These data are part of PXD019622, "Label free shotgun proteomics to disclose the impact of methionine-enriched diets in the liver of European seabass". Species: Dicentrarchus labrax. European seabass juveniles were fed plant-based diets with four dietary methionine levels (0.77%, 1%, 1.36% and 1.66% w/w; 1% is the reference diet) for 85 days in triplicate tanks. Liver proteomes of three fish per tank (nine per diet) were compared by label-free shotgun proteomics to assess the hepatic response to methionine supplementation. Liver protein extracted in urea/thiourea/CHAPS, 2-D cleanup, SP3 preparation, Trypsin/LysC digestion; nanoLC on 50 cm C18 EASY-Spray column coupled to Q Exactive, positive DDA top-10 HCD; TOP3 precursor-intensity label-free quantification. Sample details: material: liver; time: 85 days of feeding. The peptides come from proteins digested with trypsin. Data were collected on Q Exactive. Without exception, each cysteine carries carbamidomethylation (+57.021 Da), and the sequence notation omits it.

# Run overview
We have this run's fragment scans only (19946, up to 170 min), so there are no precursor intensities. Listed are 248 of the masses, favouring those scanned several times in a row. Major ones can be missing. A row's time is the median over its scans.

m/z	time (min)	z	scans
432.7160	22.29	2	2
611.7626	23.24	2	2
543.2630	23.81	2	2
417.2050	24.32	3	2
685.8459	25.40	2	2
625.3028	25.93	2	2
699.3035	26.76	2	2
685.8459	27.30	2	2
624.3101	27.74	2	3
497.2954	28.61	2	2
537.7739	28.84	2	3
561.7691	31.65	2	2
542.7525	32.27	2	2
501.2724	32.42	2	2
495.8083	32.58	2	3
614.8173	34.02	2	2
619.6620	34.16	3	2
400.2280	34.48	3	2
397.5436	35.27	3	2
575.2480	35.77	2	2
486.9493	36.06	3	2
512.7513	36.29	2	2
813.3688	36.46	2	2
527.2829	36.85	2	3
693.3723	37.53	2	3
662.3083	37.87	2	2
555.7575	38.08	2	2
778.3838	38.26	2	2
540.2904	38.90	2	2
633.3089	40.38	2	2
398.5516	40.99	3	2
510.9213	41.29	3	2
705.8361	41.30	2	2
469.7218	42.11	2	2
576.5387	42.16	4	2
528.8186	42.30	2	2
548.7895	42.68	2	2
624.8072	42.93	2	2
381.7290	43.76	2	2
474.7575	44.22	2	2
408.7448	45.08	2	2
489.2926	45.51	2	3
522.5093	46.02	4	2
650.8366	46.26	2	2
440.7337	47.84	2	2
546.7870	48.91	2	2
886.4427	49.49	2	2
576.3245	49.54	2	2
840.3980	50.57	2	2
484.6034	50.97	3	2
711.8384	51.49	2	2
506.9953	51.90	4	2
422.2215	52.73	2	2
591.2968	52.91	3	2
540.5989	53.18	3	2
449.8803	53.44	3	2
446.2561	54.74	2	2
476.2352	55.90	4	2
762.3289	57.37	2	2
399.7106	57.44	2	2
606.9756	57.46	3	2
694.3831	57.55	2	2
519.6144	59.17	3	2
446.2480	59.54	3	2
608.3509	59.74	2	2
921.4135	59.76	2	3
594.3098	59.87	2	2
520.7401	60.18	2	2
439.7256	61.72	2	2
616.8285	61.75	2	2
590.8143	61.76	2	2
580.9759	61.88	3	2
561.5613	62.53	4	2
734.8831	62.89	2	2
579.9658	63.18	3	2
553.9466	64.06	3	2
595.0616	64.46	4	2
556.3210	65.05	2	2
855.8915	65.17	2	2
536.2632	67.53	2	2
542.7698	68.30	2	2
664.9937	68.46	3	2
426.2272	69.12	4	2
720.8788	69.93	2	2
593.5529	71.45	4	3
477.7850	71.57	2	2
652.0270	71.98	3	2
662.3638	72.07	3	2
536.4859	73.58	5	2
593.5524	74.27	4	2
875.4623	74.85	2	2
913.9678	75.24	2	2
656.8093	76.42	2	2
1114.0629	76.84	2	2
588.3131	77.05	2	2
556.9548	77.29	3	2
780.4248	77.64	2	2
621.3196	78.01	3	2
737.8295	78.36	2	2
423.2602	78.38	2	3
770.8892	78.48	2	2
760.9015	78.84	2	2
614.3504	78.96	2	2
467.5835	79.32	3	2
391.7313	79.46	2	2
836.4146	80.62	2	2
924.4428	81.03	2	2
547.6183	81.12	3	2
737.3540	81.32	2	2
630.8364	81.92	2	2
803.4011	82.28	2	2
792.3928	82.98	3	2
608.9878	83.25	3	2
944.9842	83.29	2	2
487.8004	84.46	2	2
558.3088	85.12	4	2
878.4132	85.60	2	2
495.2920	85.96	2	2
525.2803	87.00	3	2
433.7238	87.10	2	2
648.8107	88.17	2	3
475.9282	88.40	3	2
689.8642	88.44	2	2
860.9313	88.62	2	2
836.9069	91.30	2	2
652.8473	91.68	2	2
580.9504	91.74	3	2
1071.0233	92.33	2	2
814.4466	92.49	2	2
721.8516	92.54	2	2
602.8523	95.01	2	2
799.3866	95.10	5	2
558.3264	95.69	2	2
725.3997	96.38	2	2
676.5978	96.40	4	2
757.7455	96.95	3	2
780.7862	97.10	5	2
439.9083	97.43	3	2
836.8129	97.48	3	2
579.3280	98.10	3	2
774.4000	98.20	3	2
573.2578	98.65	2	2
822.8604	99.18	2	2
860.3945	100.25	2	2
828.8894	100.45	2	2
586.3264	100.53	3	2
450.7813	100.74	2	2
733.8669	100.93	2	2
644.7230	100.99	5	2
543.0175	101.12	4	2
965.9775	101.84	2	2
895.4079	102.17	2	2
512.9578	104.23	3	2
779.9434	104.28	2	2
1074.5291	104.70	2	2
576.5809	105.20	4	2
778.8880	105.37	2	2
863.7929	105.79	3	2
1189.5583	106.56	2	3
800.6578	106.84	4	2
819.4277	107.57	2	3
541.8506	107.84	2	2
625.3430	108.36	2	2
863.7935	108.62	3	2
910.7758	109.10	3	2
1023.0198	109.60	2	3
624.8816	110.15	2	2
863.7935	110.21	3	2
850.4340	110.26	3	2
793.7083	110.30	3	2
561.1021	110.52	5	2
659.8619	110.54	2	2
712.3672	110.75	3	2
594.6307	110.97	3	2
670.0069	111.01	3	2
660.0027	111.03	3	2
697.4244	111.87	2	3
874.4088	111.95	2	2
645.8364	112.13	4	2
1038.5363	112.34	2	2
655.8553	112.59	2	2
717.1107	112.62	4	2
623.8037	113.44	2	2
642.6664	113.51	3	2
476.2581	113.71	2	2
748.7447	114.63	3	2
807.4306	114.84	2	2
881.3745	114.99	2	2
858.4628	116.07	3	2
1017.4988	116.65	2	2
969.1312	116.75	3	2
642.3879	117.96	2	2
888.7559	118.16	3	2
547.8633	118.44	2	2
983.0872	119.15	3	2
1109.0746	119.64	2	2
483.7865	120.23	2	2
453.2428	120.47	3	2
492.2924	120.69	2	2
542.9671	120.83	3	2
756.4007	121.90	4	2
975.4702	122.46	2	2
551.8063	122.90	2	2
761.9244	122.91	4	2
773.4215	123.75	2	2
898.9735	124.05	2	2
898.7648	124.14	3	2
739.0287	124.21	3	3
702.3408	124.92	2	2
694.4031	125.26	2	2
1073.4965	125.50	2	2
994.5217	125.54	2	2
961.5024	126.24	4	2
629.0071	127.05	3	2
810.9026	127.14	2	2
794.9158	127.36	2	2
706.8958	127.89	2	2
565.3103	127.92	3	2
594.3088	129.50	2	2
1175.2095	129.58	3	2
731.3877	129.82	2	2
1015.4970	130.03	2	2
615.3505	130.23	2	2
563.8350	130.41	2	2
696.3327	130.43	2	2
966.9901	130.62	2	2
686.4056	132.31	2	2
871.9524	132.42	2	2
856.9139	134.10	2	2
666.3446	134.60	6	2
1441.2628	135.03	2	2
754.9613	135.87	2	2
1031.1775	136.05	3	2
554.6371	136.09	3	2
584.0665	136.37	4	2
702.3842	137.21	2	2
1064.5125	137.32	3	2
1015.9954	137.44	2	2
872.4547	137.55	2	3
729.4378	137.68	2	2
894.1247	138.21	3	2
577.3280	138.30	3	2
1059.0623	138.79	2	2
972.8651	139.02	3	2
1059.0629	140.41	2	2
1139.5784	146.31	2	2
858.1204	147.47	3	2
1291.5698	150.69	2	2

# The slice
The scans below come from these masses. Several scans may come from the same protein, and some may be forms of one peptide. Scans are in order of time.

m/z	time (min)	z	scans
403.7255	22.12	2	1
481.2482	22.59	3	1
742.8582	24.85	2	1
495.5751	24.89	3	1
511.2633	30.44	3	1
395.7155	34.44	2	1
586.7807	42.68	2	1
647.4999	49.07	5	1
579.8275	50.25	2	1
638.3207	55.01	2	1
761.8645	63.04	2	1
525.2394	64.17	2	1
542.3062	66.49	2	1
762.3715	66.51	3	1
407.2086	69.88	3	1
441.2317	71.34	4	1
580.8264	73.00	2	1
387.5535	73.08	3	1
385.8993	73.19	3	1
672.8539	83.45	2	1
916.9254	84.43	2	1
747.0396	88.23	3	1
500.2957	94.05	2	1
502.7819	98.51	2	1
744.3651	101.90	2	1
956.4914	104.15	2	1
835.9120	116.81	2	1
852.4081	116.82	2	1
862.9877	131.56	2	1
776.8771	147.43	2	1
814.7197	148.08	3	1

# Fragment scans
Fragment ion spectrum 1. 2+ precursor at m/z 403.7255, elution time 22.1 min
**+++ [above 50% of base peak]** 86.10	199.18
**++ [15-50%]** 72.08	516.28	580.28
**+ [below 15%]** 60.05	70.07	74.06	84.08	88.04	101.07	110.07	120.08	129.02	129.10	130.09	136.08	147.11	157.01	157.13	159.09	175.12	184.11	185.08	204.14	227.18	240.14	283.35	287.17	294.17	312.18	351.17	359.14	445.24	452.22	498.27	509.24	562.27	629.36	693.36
Ion assignments:
* 147.11 = y1+
* 204.14 = y2+
* 351.17 = y3+
* 452.22 = y4+
* 509.24 = y5+
* 580.28 = y6+
* 693.36 = y7+
* 227.18 = b2+
* 129.10 = y1-H2O+
* 130.09 = y1-NH3+
* 287.17 = y3-CH4SO+
* 445.24 = y5-CH4SO+
* 516.28 = y6-CH4SO+
* 562.27 = y6-H2O+
* 629.36 = y7-CH4SO+
* 199.18 = a2+
* 74.06 = T immonium
* 84.08 = K-NH3 immonium
* 86.10 = L/I immonium
Best match: LLAGTM[Oxidation]GK - 99%
Protein: Regucalcin (rgn, A0A8P4GAU6)

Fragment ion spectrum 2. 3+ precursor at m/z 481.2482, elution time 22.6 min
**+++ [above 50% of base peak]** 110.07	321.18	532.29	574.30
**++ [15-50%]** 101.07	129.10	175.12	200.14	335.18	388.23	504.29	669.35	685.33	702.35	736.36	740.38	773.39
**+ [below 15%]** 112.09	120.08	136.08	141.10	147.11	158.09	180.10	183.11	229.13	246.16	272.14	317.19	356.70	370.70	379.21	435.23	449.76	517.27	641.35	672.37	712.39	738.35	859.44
Ion assignments:
* 175.12 = y1+
* 246.16 = y2+
* 317.19 = y3+
* 388.23 = y4+
* 517.27 = y5+
* 574.30 = y6+
* 702.35 = y7+
* 773.39 = y8+
* 272.14 = b2+
* 532.29 = b4+
* 669.35 = b5+
* 335.18 = b5++
* 740.38 = b6+
* 370.70 = b6++
* 158.09 = y1-NH3+
* 229.13 = y2-NH3+
* 685.33 = y7-NH3+
* 504.29 = a4+
* 641.35 = a5+
* 712.39 = a6+
* 101.07 = Q immonium
* 110.07 = H immonium
* 112.09 = R-NH3 immonium
* 120.08 = F immonium
Best match: DRLFHAQGEAAAR - 99%
Protein: Protein transport protein Sec31A (SEC31A, E6ZHJ5)

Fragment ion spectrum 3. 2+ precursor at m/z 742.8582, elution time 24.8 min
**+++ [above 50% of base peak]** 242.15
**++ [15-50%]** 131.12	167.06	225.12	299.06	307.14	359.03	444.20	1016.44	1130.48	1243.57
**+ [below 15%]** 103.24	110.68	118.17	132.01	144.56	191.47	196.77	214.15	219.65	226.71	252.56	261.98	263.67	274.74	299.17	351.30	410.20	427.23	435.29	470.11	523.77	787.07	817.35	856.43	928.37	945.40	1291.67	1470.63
Ion assignments:
* 307.14 = y2+
* 444.20 = y3+
* 817.35 = y6+
* 945.40 = y7+
* 1016.44 = y8+
* 1130.48 = y9+
* 1243.57 = y10+
* 242.15 = b2+
* 928.37 = y7-NH3+
* 225.12 = b2-NH3+
* 214.15 = a2+
* 299.17 = internal INA
* 427.23 = internal QINA
Best match: LQINAQNCVHCK - 99%
Protein: Electron transfer flavoprotein-ubiquinone oxidoreductase (etfdh, A0A8C4HPZ1)

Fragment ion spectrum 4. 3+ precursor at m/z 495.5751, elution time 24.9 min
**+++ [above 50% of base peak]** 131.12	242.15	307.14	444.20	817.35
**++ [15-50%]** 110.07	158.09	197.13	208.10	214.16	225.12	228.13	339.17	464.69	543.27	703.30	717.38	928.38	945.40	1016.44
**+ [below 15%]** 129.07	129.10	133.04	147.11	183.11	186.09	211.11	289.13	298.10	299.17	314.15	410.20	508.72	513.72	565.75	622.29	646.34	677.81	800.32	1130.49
Same neutral mass as scan 3, in a different charge state and at about the same time. The peaks in common include that scan's b2+, y2+, y3+, y6+, y7+, y8+ and y9+.
Ion assignments:
* 147.11 = y1+
* 307.14 = y2+
* 444.20 = y3+
* 543.27 = y4+
* 703.30 = y5+
* 817.35 = y6+
* 945.40 = y7+
* 1016.44 = y8+
* 508.72 = y8++
* 1130.49 = y9+
* 565.75 = y9++
* 622.29 = y10++
* 242.15 = b2+
* 129.10 = y1-H2O+
* 289.13 = y2-H2O+
* 800.32 = y6-NH3+
* 928.38 = y7-NH3+
* 464.69 = y7-NH3++
* 677.81 = y11-NH3++
* 225.12 = b2-NH3+
* 214.16 = a2+
* 158.09 = internal NA-CO
* 186.09 = internal NA
* 228.13 = internal IN
* 298.10 = internal HC
* 299.17 = internal INA
* 314.15 = internal NAQ
* 110.07 = H immonium
* 133.04 = C(cam) immonium
Best match: LQINAQNCVHCK - 99%
Protein: Electron transfer flavoprotein-ubiquinone oxidoreductase (etfdh, A0A8C4HPZ1)

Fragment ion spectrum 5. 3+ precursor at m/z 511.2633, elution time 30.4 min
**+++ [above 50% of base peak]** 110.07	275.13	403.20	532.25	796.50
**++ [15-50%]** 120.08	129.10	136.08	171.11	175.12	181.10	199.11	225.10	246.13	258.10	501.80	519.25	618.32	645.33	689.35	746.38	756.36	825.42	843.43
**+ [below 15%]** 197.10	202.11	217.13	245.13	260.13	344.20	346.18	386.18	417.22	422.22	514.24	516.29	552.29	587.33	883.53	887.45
Ion assignments:
* 175.12 = y1+
* 346.18 = y3+
* 403.20 = y4+
* 202.11 = y4++
* 532.25 = y5+
* 645.33 = y6+
* 746.38 = y7+
* 843.43 = y8+
* 422.22 = y8++
* 275.13 = b2+
* 519.25 = b4+
* 260.13 = b4++
* 618.32 = b5+
* 689.35 = b6+
* 887.45 = b8+
* 386.18 = y4-NH3+
* 514.24 = y5-H2O+
* 825.42 = y8-H2O+
* 171.11 = internal VA
* 181.10 = internal PT-H2O
* 199.11 = internal PT
* 217.13 = internal PF-CO
* 245.13 = internal PF
* 344.20 = internal PFV
* 110.07 = H immonium
* 120.08 = F immonium
Best match: HHPFVAPTLEGGNR - 99%
Protein: Electron transfer flavoprotein-ubiquinone oxidoreductase (etfdh, A0A8C4HPZ1)

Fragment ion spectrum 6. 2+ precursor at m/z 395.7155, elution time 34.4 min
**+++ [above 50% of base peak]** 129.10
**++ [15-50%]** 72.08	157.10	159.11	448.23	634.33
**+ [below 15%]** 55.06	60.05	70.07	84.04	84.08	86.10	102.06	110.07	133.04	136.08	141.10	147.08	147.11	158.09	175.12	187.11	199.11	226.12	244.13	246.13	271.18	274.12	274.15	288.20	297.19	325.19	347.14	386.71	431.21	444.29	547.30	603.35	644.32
Ion assignments:
* 175.12 = y1+
* 288.20 = y2+
* 448.23 = y3+
* 547.30 = y4+
* 274.15 = y4++
* 634.33 = y5+
* 157.10 = b2+
* 244.13 = b3+
* 158.09 = y1-NH3+
* 271.18 = y2-NH3+
* 431.21 = y3-NH3+
* 226.12 = b3-H2O+
* 325.19 = b4-H2O+
* 129.10 = a2+
* 386.71 = precursor-H2O++
* 159.11 = internal VS-CO
* 187.11 = internal VS
* 246.13 = internal CL-CO
* 274.12 = internal CL
* 347.14 = internal SVC
* 60.05 = S immonium
* 72.08 = V immonium
* 86.10 = L/I immonium
* 133.04 = C(cam) immonium
Best match: GVSVCLR - 99%
Protein: Pentraxin (PTX) domain-containing protein (LOC127371326, A0A8C4DEP2)

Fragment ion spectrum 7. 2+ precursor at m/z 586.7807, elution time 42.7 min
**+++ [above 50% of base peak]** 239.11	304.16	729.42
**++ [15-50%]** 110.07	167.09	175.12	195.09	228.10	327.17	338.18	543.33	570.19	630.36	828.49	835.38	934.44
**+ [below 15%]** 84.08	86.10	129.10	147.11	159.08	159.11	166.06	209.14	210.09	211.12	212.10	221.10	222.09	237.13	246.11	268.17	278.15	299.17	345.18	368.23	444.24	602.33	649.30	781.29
Ion assignments:
* 175.12 = y1+
* 304.16 = y2+
* 649.30 = y5+
* 835.38 = y6+
* 934.44 = y7+
* 239.11 = b2+
* 338.18 = b3+
* 221.10 = b2-H2O+
* 211.12 = a2+
* 209.14 = internal HV-CO
* 237.13 = internal HV
* 110.07 = H immonium
Best match: THVWMVDER - 99%
Protein: GDH/6PGL endoplasmic bifunctional protein (h6pd, A0A8P4G5N0)
Likely also present: ASSVVVSGTPIR, charge 2, m/z 586.84; its peaks: b2+ 159.08, b3+ 246.11, b4+ 345.18, b5+ 444.24, y5+ 543.33, y6+ 630.36, y7+ 729.42, y8+ 828.49

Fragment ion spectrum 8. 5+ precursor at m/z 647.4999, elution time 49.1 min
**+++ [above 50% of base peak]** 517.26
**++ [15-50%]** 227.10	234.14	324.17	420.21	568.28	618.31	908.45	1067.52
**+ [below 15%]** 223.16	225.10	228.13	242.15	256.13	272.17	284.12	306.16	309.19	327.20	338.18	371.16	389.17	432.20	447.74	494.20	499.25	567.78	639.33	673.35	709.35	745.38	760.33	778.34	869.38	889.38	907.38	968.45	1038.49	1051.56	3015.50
Ion assignments:
* 234.14 = y2+
* 420.21 = y4+
* 517.26 = y5+
* 618.31 = y6+
* 778.34 = y7+
* 907.38 = y8+
* 324.17 = b3+
* 499.25 = y5-H2O+
* 760.33 = y7-H2O+
* 889.38 = y8-H2O+
* 306.16 = b3-H2O+
* 225.10 = internal SH
* 256.13 = internal TPG
* 284.12 = internal PGE
* 338.18 = internal SHI
* 371.16 = internal PGES
* 494.20 = internal PHDSG
Best match: VSHITFAHEVGHNFGSPHDSGIECTPGESK - 60%; else other - 40%
Protein: Disintegrin and metalloproteinase domain-containing protein 10 (adam10a, A0A8C4GXJ2), if the peptide is right

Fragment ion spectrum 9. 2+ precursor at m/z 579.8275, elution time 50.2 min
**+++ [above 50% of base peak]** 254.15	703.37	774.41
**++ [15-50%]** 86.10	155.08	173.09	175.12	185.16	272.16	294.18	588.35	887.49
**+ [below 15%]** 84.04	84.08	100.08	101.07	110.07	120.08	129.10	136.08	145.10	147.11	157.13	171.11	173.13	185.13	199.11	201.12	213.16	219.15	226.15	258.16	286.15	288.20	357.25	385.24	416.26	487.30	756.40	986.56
Ion assignments:
* 175.12 = y1+
* 288.20 = y2+
* 416.26 = y3+
* 487.30 = y4+
* 588.35 = y5+
* 703.37 = y6+
* 774.41 = y7+
* 887.49 = y8+
* 986.56 = y9+
* 173.09 = b2+
* 272.16 = b3+
* 385.24 = b4+
* 756.40 = y7-H2O+
* 155.08 = b2-H2O+
* 254.15 = b3-H2O+
* 145.10 = a2+
* 357.25 = a4+
* 157.13 = internal LA-CO
* 173.13 = internal TV-CO
* 185.13 = internal LA
* 185.16 = internal VL-CO
* 201.12 = internal TV
* 213.16 = internal VL
* 84.04 = Q-NH3 immonium
* 86.10 = L/I immonium
* 101.07 = Q immonium
Best match: ATVLADTAQIR - 99%
Protein: C-type lectin domain-containing protein (A0A8C4EP26)

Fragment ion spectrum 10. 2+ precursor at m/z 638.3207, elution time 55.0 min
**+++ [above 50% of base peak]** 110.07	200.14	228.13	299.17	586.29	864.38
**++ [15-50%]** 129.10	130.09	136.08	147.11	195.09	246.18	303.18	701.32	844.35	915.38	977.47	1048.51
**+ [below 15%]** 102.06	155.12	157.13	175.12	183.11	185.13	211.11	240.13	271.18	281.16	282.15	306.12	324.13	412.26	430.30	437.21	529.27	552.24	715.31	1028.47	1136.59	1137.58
Ion assignments:
* 175.12 = y1+
* 303.18 = y2+
* 529.27 = y4+
* 586.29 = y5+
* 701.32 = y6+
* 864.38 = y7+
* 977.47 = y8+
* 1048.51 = y9+
* 228.13 = b2+
* 299.17 = b3+
* 412.26 = b4+
* 211.11 = b2-NH3+
* 281.16 = b3-H2O+
* 282.15 = b3-NH3+
* 200.14 = a2+
* 271.18 = a3+
* 157.13 = internal LA-CO
* 185.13 = internal LA
* 102.06 = E immonium
* 136.08 = Y immonium
Best match: NLAIYDGPEQR - 99%
Protein: Electron transfer flavoprotein-ubiquinone oxidoreductase (etfdh, A0A8C4HPZ1)

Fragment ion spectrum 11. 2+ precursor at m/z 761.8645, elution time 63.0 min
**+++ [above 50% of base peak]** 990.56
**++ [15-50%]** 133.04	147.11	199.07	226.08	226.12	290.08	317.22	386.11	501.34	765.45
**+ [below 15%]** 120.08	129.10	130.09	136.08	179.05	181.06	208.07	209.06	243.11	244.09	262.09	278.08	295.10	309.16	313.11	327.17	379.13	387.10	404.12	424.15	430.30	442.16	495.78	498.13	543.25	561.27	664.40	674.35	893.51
Ion assignments:
* 147.11 = y1+
* 317.22 = y3+
* 430.30 = y4+
* 501.34 = y5+
* 664.40 = y6+
* 765.45 = y7+
* 893.51 = y8+
* 990.56 = y9+
* 495.78 = y9++
* 244.09 = b2+
* 404.12 = b3+
* 129.10 = y1-H2O+
* 130.09 = y1-NH3+
* 226.08 = b2-H2O+
* 386.11 = b3-H2O+
* 387.10 = b3-NH3+
* 226.12 = internal PQ
* 262.09 = internal CE-CO
* 290.08 = internal CE
* 309.16 = internal PQT-H2O
* 327.17 = internal PQT
* 561.27 = internal PQTYA
* 674.35 = internal PQTYAI
* 133.04 = C(cam) immonium
* 136.08 = Y immonium
Best match: ENCEPQTYAIGLK - 99%
Protein: Electron transfer flavoprotein-ubiquinone oxidoreductase (etfdh, A0A8C4HPZ1)

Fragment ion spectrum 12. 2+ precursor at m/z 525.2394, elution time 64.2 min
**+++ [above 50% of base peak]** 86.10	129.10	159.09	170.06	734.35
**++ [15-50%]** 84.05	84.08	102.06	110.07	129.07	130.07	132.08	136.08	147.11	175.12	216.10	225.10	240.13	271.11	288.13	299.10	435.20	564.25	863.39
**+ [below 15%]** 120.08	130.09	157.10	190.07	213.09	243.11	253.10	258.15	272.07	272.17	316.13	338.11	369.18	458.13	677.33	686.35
Ion assignments:
* 175.12 = y1+
* 435.20 = y3+
* 564.25 = y4+
* 677.33 = y5+
* 734.35 = y6+
* 863.39 = y7+
* 316.13 = b2+
* 288.13 = a2+
* 84.05 = E-H2O immonium
* 86.10 = L/I immonium
* 102.06 = E immonium
* 159.09 = W immonium
Best match: WEGIEMER - 99%
Protein: Electron transfer flavoprotein-ubiquinone oxidoreductase (etfdh, A0A8C4HPZ1)

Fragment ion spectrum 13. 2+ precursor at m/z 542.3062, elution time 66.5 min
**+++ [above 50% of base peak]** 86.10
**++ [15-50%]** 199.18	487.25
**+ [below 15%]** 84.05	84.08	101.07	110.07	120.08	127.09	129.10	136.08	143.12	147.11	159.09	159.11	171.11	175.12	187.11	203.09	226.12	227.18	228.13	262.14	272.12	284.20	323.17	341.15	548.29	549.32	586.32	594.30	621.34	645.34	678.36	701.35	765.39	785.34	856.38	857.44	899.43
Ion assignments:
* 147.11 = y1+
* 262.14 = y2+
* 487.25 = y4+
* 586.32 = y5+
* 701.35 = y6+
* 857.44 = y8+
* 227.18 = b2+
* 284.20 = b3+
* 129.10 = y1-H2O+
* 199.18 = a2+
* 143.12 = internal LG-CO
* 171.11 = internal LG
* 226.12 = internal PQ
* 272.12 = internal GVD
* 341.15 = internal PQD
* 84.05 = Q-NH3 immonium
* 84.08 = K-NH3 immonium
* 86.10 = L/I immonium
* 101.07 = Q immonium
Best match: ILGVDVPQDK - 99%
Protein: glutathione transferase (gstt1b, A0A8P4KIW5)

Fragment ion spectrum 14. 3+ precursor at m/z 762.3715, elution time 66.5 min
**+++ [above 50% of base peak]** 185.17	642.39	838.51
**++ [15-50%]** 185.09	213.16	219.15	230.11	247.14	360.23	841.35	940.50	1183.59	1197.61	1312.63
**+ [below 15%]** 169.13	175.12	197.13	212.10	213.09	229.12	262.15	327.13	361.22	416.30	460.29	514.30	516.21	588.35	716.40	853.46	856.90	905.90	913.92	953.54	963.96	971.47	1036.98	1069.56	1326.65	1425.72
Ion assignments:
* 175.12 = y1+
* 262.15 = y2+
* 361.22 = y3+
* 460.29 = y4+
* 588.35 = y5+
* 716.40 = y6+
* 853.46 = y7+
* 940.50 = y8+
* 1183.59 = y10+
* 1312.63 = y11+
* 856.90 = y15++
* 913.92 = y16++
* 1036.98 = y18++
* 213.16 = b2+
* 360.23 = b3+
* 185.17 = a2+
Best match: LVFVNGEDVENESHQQVVSR - 90%
Protein: Na(+)/H(+) exchange regulatory cofactor NHE-RF1 (nherf1b, A0A8P4GE43)

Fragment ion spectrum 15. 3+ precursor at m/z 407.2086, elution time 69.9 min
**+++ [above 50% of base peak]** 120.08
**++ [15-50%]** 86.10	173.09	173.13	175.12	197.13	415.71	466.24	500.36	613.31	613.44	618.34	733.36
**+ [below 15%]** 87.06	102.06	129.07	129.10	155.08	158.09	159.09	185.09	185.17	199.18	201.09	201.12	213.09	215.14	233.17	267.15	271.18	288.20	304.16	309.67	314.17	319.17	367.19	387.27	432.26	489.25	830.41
Ion assignments:
* 175.12 = y1+
* 304.16 = y2+
* 432.26 = y3+
* 618.34 = y4+
* 309.67 = y4++
* 733.36 = y5+
* 367.19 = y5++
* 830.41 = y6+
* 415.71 = y6++
* 489.25 = y7++
* 158.09 = y1-NH3+
* 102.06 = a1+
* 215.14 = a2+
* 185.09 = internal PD-CO
* 213.09 = internal PD
* 86.10 = L/I immonium
* 120.08 = F immonium
* 159.09 = W immonium
Best match: ELFPDWKER - 99%
Protein: Electron transfer flavoprotein-ubiquinone oxidoreductase (etfdh, A0A8C4HPZ1)
Likely also present: AELLVLR, charge 2, m/z 407.26; its peaks: b2+ 201.09, y2+ 288.20, b3+ 314.17, y3+ 387.27, y4+ 500.36, y5+ 613.44

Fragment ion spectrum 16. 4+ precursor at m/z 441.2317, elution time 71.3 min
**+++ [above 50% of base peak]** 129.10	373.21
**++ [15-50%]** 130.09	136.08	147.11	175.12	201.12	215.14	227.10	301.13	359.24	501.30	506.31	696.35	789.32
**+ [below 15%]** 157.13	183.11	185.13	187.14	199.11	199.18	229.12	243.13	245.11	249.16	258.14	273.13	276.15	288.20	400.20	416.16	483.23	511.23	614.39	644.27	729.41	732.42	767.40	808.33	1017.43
Ion assignments:
* 147.11 = y1+
* 276.15 = y2+
* 373.21 = y3+
* 501.30 = y4+
* 614.39 = y5+
* 729.41 = y6+
* 243.13 = b2+
* 129.10 = y1-H2O+
* 130.09 = y1-NH3+
* 258.14 = y2-H2O+
* 215.14 = a2+
* 400.20 = internal VYH
* 416.16 = internal HYD
* 136.08 = Y immonium
Best match: LEVYHYDIDIKPEK - 99%
Protein: Protein argonaute-2 (AGO2, A0A8C4ENB0)

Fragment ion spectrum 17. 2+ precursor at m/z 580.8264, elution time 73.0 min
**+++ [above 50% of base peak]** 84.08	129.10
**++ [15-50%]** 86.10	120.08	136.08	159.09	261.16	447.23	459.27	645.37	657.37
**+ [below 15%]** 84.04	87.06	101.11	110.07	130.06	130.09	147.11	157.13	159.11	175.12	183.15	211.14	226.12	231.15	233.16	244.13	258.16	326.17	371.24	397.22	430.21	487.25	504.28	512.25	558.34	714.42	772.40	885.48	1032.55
Ion assignments:
* 147.11 = y1+
* 261.16 = y2+
* 447.23 = y3+
* 657.37 = y5+
* 772.40 = y6+
* 885.48 = y7+
* 1032.55 = y8+
* 504.28 = b4+
* 714.42 = b6+
* 129.10 = y1-H2O+
* 130.09 = y1-NH3+
* 244.13 = y2-NH3+
* 430.21 = y3-NH3+
* 258.16 = b2-H2O+
* 371.24 = b3-H2O+
* 487.25 = b4-NH3+
* 101.11 = a1+
* 326.17 = internal LDP
* 397.22 = internal PIW
* 512.25 = internal DPIW
* 84.08 = K-NH3 immonium
* 86.10 = L/I immonium
* 87.06 = N immonium
* 120.08 = F immonium
* 159.09 = W immonium
Best match: KFLDPIWNK - 99%
Protein: GDH/6PGL endoplasmic bifunctional protein (h6pd, A0A8P4G5N0)

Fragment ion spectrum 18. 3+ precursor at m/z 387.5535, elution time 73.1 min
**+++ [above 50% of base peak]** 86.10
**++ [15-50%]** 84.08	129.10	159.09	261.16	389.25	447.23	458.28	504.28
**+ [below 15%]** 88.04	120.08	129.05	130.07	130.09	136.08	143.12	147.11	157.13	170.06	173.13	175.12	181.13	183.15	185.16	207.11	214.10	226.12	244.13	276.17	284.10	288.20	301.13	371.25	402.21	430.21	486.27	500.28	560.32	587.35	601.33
Same neutral mass as scan 17, at another charge and at about the same time. Recurring here: scan 17's b4+, y1+, y2+ and y3+.
Ion assignments:
* 147.11 = y1+
* 261.16 = y2+
* 447.23 = y3+
* 560.32 = y4+
* 276.17 = b2+
* 389.25 = b3+
* 504.28 = b4+
* 601.33 = b5+
* 129.10 = y1-H2O+
* 130.09 = y1-NH3+
* 244.13 = y2-NH3+
* 430.21 = y3-NH3+
* 371.25 = b3-H2O+
* 486.27 = b4-H2O+
* 301.13 = internal WN
* 84.08 = K-NH3 immonium
* 86.10 = L/I immonium
* 88.04 = D immonium
* 120.08 = F immonium
* 159.09 = W immonium
Best match: KFLDPIWNK - 99%
Protein: GDH/6PGL endoplasmic bifunctional protein (h6pd, A0A8P4G5N0)

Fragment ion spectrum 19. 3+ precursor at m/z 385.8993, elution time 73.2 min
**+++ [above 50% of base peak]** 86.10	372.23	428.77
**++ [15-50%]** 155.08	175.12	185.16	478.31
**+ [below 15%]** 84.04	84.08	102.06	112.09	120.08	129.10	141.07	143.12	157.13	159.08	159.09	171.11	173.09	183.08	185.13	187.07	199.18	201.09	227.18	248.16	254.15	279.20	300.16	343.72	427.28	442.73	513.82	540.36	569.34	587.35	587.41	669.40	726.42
Ion assignments:
* 175.12 = y1+
* 279.20 = y4++
* 343.72 = y5++
* 372.23 = y6++
* 428.77 = y7++
* 478.31 = y8++
* 513.82 = y9++
* 201.09 = b2+
* 300.16 = b3+
* 427.28 = y3-NH3+
* 540.36 = y4-NH3+
* 669.40 = y5-NH3+
* 726.42 = y6-NH3+
* 183.08 = b2-H2O+
* 102.06 = a1+
* 173.09 = a2+
* 143.12 = internal AV-CO
* 159.08 = internal GE-CO
* 171.11 = internal AV
* 187.07 = internal GE
* 199.18 = internal LL-CO
* 227.18 = internal LL
* 84.04 = E-H2O immonium
* 86.10 = L/I immonium
* 112.09 = R-NH3 immonium
Best match: EAVLGELLRR - 99%
Protein: V-type proton ATPase subunit G (atp6v1g1, A0A8P4KR65)

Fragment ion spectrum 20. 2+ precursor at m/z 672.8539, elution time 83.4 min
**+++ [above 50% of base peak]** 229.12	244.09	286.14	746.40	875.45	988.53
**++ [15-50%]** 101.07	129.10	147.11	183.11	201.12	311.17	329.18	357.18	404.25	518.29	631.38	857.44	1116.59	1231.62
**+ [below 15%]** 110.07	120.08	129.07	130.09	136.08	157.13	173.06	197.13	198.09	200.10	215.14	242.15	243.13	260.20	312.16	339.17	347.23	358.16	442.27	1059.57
Ion assignments:
* 147.11 = y1+
* 260.20 = y2+
* 347.23 = y3+
* 404.25 = y4+
* 518.29 = y5+
* 631.38 = y6+
* 746.40 = y7+
* 875.45 = y8+
* 988.53 = y9+
* 1059.57 = y10+
* 1116.59 = y11+
* 1231.62 = y12+
* 229.12 = b2+
* 286.14 = b3+
* 357.18 = b4+
* 129.10 = y1-H2O+
* 130.09 = y1-NH3+
* 857.44 = y8-H2O+
* 339.17 = b4-H2O+
* 201.12 = a2+
* 329.18 = a4+
* 101.07 = internal GA-CO
* 129.07 = internal GA
* 173.06 = internal DG
* 215.14 = internal LE-CO
* 242.15 = internal GAL
* 243.13 = internal LE
* 244.09 = internal DGA
* 358.16 = internal LED
Best match: LDGALEDLNGSLK - 99%
Protein: glutathione transferase (gstt1b, A0A8P4KIW5)

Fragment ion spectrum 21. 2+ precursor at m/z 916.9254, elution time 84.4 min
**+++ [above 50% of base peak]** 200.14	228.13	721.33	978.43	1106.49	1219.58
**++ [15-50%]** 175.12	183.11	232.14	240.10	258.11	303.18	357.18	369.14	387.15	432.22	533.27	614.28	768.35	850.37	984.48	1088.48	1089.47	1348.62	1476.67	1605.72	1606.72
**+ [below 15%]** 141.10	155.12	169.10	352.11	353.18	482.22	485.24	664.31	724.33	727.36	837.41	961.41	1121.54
Ion assignments:
* 175.12 = y1+
* 232.14 = y2+
* 303.18 = y3+
* 432.22 = y4+
* 533.27 = y5+
* 664.31 = y6+
* 721.33 = y7+
* 850.37 = y8+
* 978.43 = y9+
* 1106.49 = y10+
* 1219.58 = y11+
* 1348.62 = y12+
* 1476.67 = y13+
* 1605.72 = y14+
* 228.13 = b2+
* 357.18 = b3+
* 485.24 = b4+
* 614.28 = b5+
* 727.36 = b6+
* 961.41 = y9-NH3+
* 1088.48 = y10-H2O+
* 1089.47 = y10-NH3+
* 837.41 = b7-H2O+
* 200.14 = a2+
* 240.10 = internal EQ-H2O
* 258.11 = internal EQ
* 369.14 = internal EQE-H2O
* 387.15 = internal EQE
* 1606.72 = y14+ isotope
Best match: NIEQELQQEGMTEAGR - 99%
Protein: GDH/6PGL endoplasmic bifunctional protein (h6pd, A0A8P4G5N0)

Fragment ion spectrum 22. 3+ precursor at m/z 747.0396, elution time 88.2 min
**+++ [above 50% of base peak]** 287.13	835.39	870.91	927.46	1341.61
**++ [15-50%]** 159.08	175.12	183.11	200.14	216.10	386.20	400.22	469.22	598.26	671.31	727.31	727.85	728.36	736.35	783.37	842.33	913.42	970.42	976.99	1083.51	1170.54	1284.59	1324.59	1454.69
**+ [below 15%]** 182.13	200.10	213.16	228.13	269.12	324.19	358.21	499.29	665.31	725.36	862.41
Ion assignments:
* 175.12 = y1+
* 469.22 = y3+
* 598.26 = y4+
* 727.31 = y5+
* 842.33 = y6+
* 970.42 = y7+
* 1083.51 = y8+
* 1170.54 = y9+
* 1284.59 = y10+
* 1341.61 = y11+
* 671.31 = y11++
* 1454.69 = y12+
* 727.85 = y12++
* 835.39 = y14++
* 870.91 = y15++
* 927.46 = y16++
* 976.99 = y17++
* 159.08 = b2+
* 287.13 = b3+
* 386.20 = b4+
* 499.29 = b5+
* 1324.59 = y11-NH3+
* 783.37 = y13-NH3++
* 862.41 = y15-NH3++
* 269.12 = b3-H2O+
* 358.21 = a4+
* 200.10 = internal AQ
* 200.14 = internal QV-CO
* 213.16 = internal VL
* 216.10 = internal SQ
* 228.13 = internal QV
* 400.22 = internal LASQ
Best match: SAQVLASQLGNSLKDEEMYR - 99%
Protein: GDH/6PGL endoplasmic bifunctional protein (h6pd, A0A8P4G5N0)
Likely also present: HNNWIAPTVYQGMYNATTR, charge 3, m/z 746.36; its peaks: b5+ 665.31, y6+ 725.36, b6+ 736.35, y8+ 913.42

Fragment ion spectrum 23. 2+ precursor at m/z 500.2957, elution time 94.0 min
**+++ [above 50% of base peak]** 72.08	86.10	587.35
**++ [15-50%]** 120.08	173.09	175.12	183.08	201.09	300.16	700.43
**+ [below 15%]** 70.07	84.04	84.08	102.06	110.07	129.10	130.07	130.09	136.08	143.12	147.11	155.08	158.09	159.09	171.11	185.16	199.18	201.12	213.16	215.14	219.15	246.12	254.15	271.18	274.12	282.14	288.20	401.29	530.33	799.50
Against scan 19, this peptide measures about 156.10 Da lighter. Shared peaks include that scan's b2+, b3+ and y1+.
Ion assignments:
* 175.12 = y1+
* 288.20 = y2+
* 401.29 = y3+
* 530.33 = y4+
* 587.35 = y5+
* 700.43 = y6+
* 799.50 = y7+
* 201.09 = b2+
* 300.16 = b3+
* 158.09 = y1-NH3+
* 271.18 = y2-NH3+
* 183.08 = b2-H2O+
* 282.14 = b3-H2O+
* 102.06 = a1+
* 173.09 = a2+
* 143.12 = internal AV-CO
* 171.11 = internal AV
* 185.16 = internal VL-CO
* 213.16 = internal VL
* 72.08 = V immonium
* 84.04 = E-H2O immonium
* 86.10 = L/I immonium
Best match: EAVLGELLR - 99%
Protein: V-type proton ATPase subunit G (atp6v1g1, A0A8P4KR65)

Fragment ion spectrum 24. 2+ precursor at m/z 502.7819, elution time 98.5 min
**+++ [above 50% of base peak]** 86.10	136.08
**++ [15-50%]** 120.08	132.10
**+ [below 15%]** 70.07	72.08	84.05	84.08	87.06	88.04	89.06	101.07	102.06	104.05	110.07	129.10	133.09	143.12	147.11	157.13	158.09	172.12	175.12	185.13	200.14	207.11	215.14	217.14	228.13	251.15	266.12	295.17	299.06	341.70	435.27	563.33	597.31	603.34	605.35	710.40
Ion assignments:
* 132.10 = y1+
* 295.17 = y2+
* 185.13 = b2+
* 435.27 = b4+
* 563.33 = b5+
* 710.40 = b6+
* 157.13 = a2+
* 251.15 = internal LH
* 266.12 = internal HQ
* 84.05 = Q-NH3 immonium
* 86.10 = L/I immonium
* 101.07 = Q immonium
* 110.07 = H immonium
* 120.08 = F immonium
* 136.08 = Y immonium
Best match: LALHQFYI - 98%
Protein: Presenilin (psen1, A0A8C4F082)

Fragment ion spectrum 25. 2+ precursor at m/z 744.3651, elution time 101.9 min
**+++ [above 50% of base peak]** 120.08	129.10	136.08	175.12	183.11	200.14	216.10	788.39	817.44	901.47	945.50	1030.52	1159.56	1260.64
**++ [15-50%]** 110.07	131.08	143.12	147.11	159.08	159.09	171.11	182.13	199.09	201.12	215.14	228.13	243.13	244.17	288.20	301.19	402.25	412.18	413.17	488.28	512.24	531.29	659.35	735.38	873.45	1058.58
Ion assignments:
* 175.12 = y1+
* 402.25 = y3+
* 531.29 = y4+
* 659.35 = y5+
* 788.39 = y6+
* 901.47 = y7+
* 1030.52 = y8+
* 1159.56 = y9+
* 159.08 = b2+
* 216.10 = b3+
* 131.08 = a2+
Best match: SAGLEEIEQELNR - 90%
Protein: BCAS3 microtubule associated cell migration factor (bcas3, A0A8C4EIJ8)

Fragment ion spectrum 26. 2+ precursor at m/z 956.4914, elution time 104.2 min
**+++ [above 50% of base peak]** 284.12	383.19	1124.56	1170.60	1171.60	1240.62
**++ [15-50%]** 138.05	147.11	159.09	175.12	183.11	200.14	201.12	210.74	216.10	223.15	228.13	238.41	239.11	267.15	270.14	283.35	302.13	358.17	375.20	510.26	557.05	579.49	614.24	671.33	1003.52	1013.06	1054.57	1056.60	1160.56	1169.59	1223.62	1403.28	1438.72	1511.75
Ion assignments:
* 175.12 = y1+
* 1124.56 = y9+
* 1223.62 = y10+
* 1438.72 = y12+
* 228.13 = b2+
* 375.20 = b3+
* 358.17 = b3-NH3+
* 200.14 = a2+
Best match: QVFVSQVTTETEFLQR - 90%
Protein: Protein transport protein Sec31A (SEC31A, E6ZHJ5)

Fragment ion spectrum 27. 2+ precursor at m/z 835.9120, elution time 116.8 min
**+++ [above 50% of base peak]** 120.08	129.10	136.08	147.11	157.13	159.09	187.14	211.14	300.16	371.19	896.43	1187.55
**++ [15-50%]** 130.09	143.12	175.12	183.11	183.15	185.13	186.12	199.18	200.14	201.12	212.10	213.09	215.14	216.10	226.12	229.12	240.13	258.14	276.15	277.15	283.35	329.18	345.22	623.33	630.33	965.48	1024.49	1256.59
Ion assignments:
* 175.12 = y1+
* 345.22 = y3+
* 623.33 = y5+
* 896.43 = y8+
* 1024.49 = y9+
* 1187.55 = y10+
* 185.13 = b2+
* 300.16 = b3+
* 371.19 = b4+
* 157.13 = a2+
* 201.12 = internal ID-CO
* 229.12 = internal ID
* 277.15 = internal IY
* 120.08 = F immonium
* 136.08 = Y immonium
Best match: AIDAIYQGTDFMGIR - 99%
Protein: a variant or close relative of Disintegrin and metalloproteinase domain-containing protein 10 (adam10a, A0A8C4GXJ2)

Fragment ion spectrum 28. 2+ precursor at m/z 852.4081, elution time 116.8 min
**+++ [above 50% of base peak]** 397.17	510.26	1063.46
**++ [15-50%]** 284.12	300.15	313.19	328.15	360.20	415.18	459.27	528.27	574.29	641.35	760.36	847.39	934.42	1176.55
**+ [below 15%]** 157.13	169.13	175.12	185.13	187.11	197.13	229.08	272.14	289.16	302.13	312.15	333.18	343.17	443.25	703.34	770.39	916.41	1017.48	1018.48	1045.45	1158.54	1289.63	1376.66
Ion assignments:
* 175.12 = y1+
* 289.16 = y2+
* 360.20 = y3+
* 459.27 = y4+
* 574.29 = y5+
* 703.34 = y6+
* 760.36 = y7+
* 847.39 = y8+
* 934.42 = y9+
* 1063.46 = y10+
* 1176.55 = y11+
* 1289.63 = y12+
* 1376.66 = y13+
* 229.08 = b2+
* 328.15 = b3+
* 415.18 = b4+
* 528.27 = b5+
* 641.35 = b6+
* 770.39 = b7+
* 272.14 = y2-NH3+
* 343.17 = y3-NH3+
* 916.41 = y9-H2O+
* 1045.45 = y10-H2O+
* 1158.54 = y11-H2O+
* 397.17 = b4-H2O+
* 510.26 = b5-H2O+
* 300.15 = a3+
* 187.11 = internal VS
* 284.12 = internal DVS-H2O
* 302.13 = internal DVS
* 443.25 = internal SLLE
Best match: [Acetyl]-ADVSLLESSGEDVANR - 99%
Protein: Protein kinase C (prkcaa, A0A8C4HHG7)

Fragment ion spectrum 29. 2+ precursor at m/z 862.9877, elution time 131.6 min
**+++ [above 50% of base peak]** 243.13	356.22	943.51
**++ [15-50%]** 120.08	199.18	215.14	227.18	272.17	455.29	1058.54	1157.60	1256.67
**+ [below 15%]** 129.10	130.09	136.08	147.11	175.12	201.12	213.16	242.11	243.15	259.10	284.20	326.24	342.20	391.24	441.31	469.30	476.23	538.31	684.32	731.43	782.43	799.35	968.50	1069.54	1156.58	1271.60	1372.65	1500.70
Ion assignments:
* 147.11 = y1+
* 731.43 = y6+
* 943.51 = y8+
* 1058.54 = y9+
* 1157.60 = y10+
* 1256.67 = y11+
* 243.13 = b2+
* 356.22 = b3+
* 469.30 = b4+
* 129.10 = y1-H2O+
* 130.09 = y1-NH3+
* 215.14 = a2+
* 441.31 = a4+
* 199.18 = internal LI-CO
* 213.16 = internal IV
* 227.18 = internal LI
* 326.24 = internal LIV
* 455.29 = internal ELIV
* 684.32 = internal PDTEQL
Best match: LELIVVDPDTEQLLK - 99%
Protein: Na(+)/H(+) exchange regulatory cofactor NHE-RF1 (nherf1b, A0A8P4GE43)

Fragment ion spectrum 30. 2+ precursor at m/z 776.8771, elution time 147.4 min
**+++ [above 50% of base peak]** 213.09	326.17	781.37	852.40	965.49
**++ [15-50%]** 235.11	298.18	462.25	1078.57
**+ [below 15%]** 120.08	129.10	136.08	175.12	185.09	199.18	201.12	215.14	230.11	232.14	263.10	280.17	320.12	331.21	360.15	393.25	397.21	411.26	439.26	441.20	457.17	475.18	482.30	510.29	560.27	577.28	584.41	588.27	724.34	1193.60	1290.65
Ion assignments:
* 175.12 = y1+
* 232.14 = y2+
* 331.21 = y3+
* 462.25 = y4+
* 577.28 = y5+
* 724.34 = y6+
* 781.37 = y7+
* 852.40 = y8+
* 965.49 = y9+
* 1078.57 = y10+
* 1193.60 = y11+
* 1290.65 = y12+
* 263.10 = b2+
* 360.15 = b3+
* 475.18 = b4+
* 588.27 = b5+
* 457.17 = b4-H2O+
* 235.11 = a2+
* 560.27 = a5+
* 185.09 = internal PD-CO
* 213.09 = internal PD
* 320.12 = internal GFD
* 326.17 = internal PDI
* 439.26 = internal PDII
* 510.29 = internal PDIIA
* 120.08 = F immonium
Best match: DFPDIIAGFDMVGR - 99%
Protein: adenosine deaminase (ada2a, A0A8P4G042)

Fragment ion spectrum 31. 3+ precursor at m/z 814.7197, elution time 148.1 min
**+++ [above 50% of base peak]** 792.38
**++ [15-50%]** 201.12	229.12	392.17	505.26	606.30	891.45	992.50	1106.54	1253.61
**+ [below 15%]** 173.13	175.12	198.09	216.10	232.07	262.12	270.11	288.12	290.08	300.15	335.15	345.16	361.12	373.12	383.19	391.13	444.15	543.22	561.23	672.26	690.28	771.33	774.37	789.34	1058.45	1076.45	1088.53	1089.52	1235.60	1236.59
Ion assignments: no assignments
Best match: no reliable match

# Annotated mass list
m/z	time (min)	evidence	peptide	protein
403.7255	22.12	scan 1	LLAGTM[Oxidation]GK	rgn
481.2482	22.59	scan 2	DRLFHAQGEAAAR	SEC31A
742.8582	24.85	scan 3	LQINAQNCVHCK	etfdh
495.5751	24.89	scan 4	LQINAQNCVHCK	etfdh
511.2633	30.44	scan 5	HHPFVAPTLEGGNR	etfdh
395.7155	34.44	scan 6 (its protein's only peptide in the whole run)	GVSVCLR	Pentraxin (PTX) domain-containing protein (A0A8C4DEP2) (rests on one peptide)
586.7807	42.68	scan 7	THVWMVDER	h6pd
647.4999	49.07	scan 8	VSHITFAHEVGHNFGSPHDSGIECTPGESK (uncertain)	adam10a, if the peptide is right
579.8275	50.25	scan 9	ATVLADTAQIR	C-type lectin domain-containing protein (A0A8C4EP26)
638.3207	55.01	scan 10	NLAIYDGPEQR	etfdh
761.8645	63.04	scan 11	ENCEPQTYAIGLK	etfdh
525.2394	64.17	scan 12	WEGIEMER	etfdh
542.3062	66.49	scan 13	ILGVDVPQDK	gstt1b
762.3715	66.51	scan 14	LVFVNGEDVENESHQQVVSR	nherf1b
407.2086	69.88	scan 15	ELFPDWKER	etfdh
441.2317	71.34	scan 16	LEVYHYDIDIKPEK	AGO2
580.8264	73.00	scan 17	KFLDPIWNK	h6pd
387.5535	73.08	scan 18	KFLDPIWNK	h6pd
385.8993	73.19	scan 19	EAVLGELLRR	atp6v1g1
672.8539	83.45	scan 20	LDGALEDLNGSLK	gstt1b
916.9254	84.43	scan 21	NIEQELQQEGMTEAGR	h6pd
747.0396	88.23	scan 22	SAQVLASQLGNSLKDEEMYR	h6pd
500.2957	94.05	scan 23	EAVLGELLR	atp6v1g1
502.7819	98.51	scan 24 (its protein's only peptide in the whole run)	LALHQFYI	psen1 (rests on one peptide)
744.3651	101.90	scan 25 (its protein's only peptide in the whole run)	SAGLEEIEQELNR	bcas3 (rests on one peptide)
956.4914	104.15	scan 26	QVFVSQVTTETEFLQR	SEC31A
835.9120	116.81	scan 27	AIDAIYQGTDFMGIR	a variant or close relative of adam10a
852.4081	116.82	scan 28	[Acetyl]-ADVSLLESSGEDVANR	prkcaa
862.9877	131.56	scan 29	LELIVVDPDTEQLLK	nherf1b
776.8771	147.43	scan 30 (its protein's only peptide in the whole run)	DFPDIIAGFDMVGR	ada2a (rests on one peptide)
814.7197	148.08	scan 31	unknown	-

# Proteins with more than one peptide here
- Scans 2 and 26: 2 peptides of Protein transport protein Sec31A (SEC31A, E6ZHJ5). These scans cover residues 423-438 and 784-796 of its 1220 residues.
- Scans 3, 4, 5, 10, 11, 12 and 15: 6 peptides of Electron transfer flavoprotein-ubiquinone oxidoreductase (etfdh, A0A8C4HPZ1). These scans cover residues 64-71, 133-141, 271-283, 352-365, 556-566 and 586-597 of its 624 residues.
- Scans 7, 17, 18, 21 and 22: 4 peptides of GDH/6PGL endoplasmic bifunctional protein (h6pd, A0A8P4G5N0). These scans cover residues 128-143, 187-206, 228-236 and 614-622 of its 791 residues.
- Scans 13 and 20: 2 peptides of glutathione transferase (gstt1b, A0A8P4KIW5). These scans cover residues 123-145 of its 241 residues.
- Scans 14 and 29: 2 peptides of Na(+)/H(+) exchange regulatory cofactor NHE-RF1 (nherf1b, A0A8P4GE43). These scans cover residues 57-76 and 84-98 of its 412 residues.
- Scans 19 and 23: 2 peptides of V-type proton ATPase subunit G (atp6v1g1, A0A8P4KR65). These scans cover residues 93-102 of its 118 residues.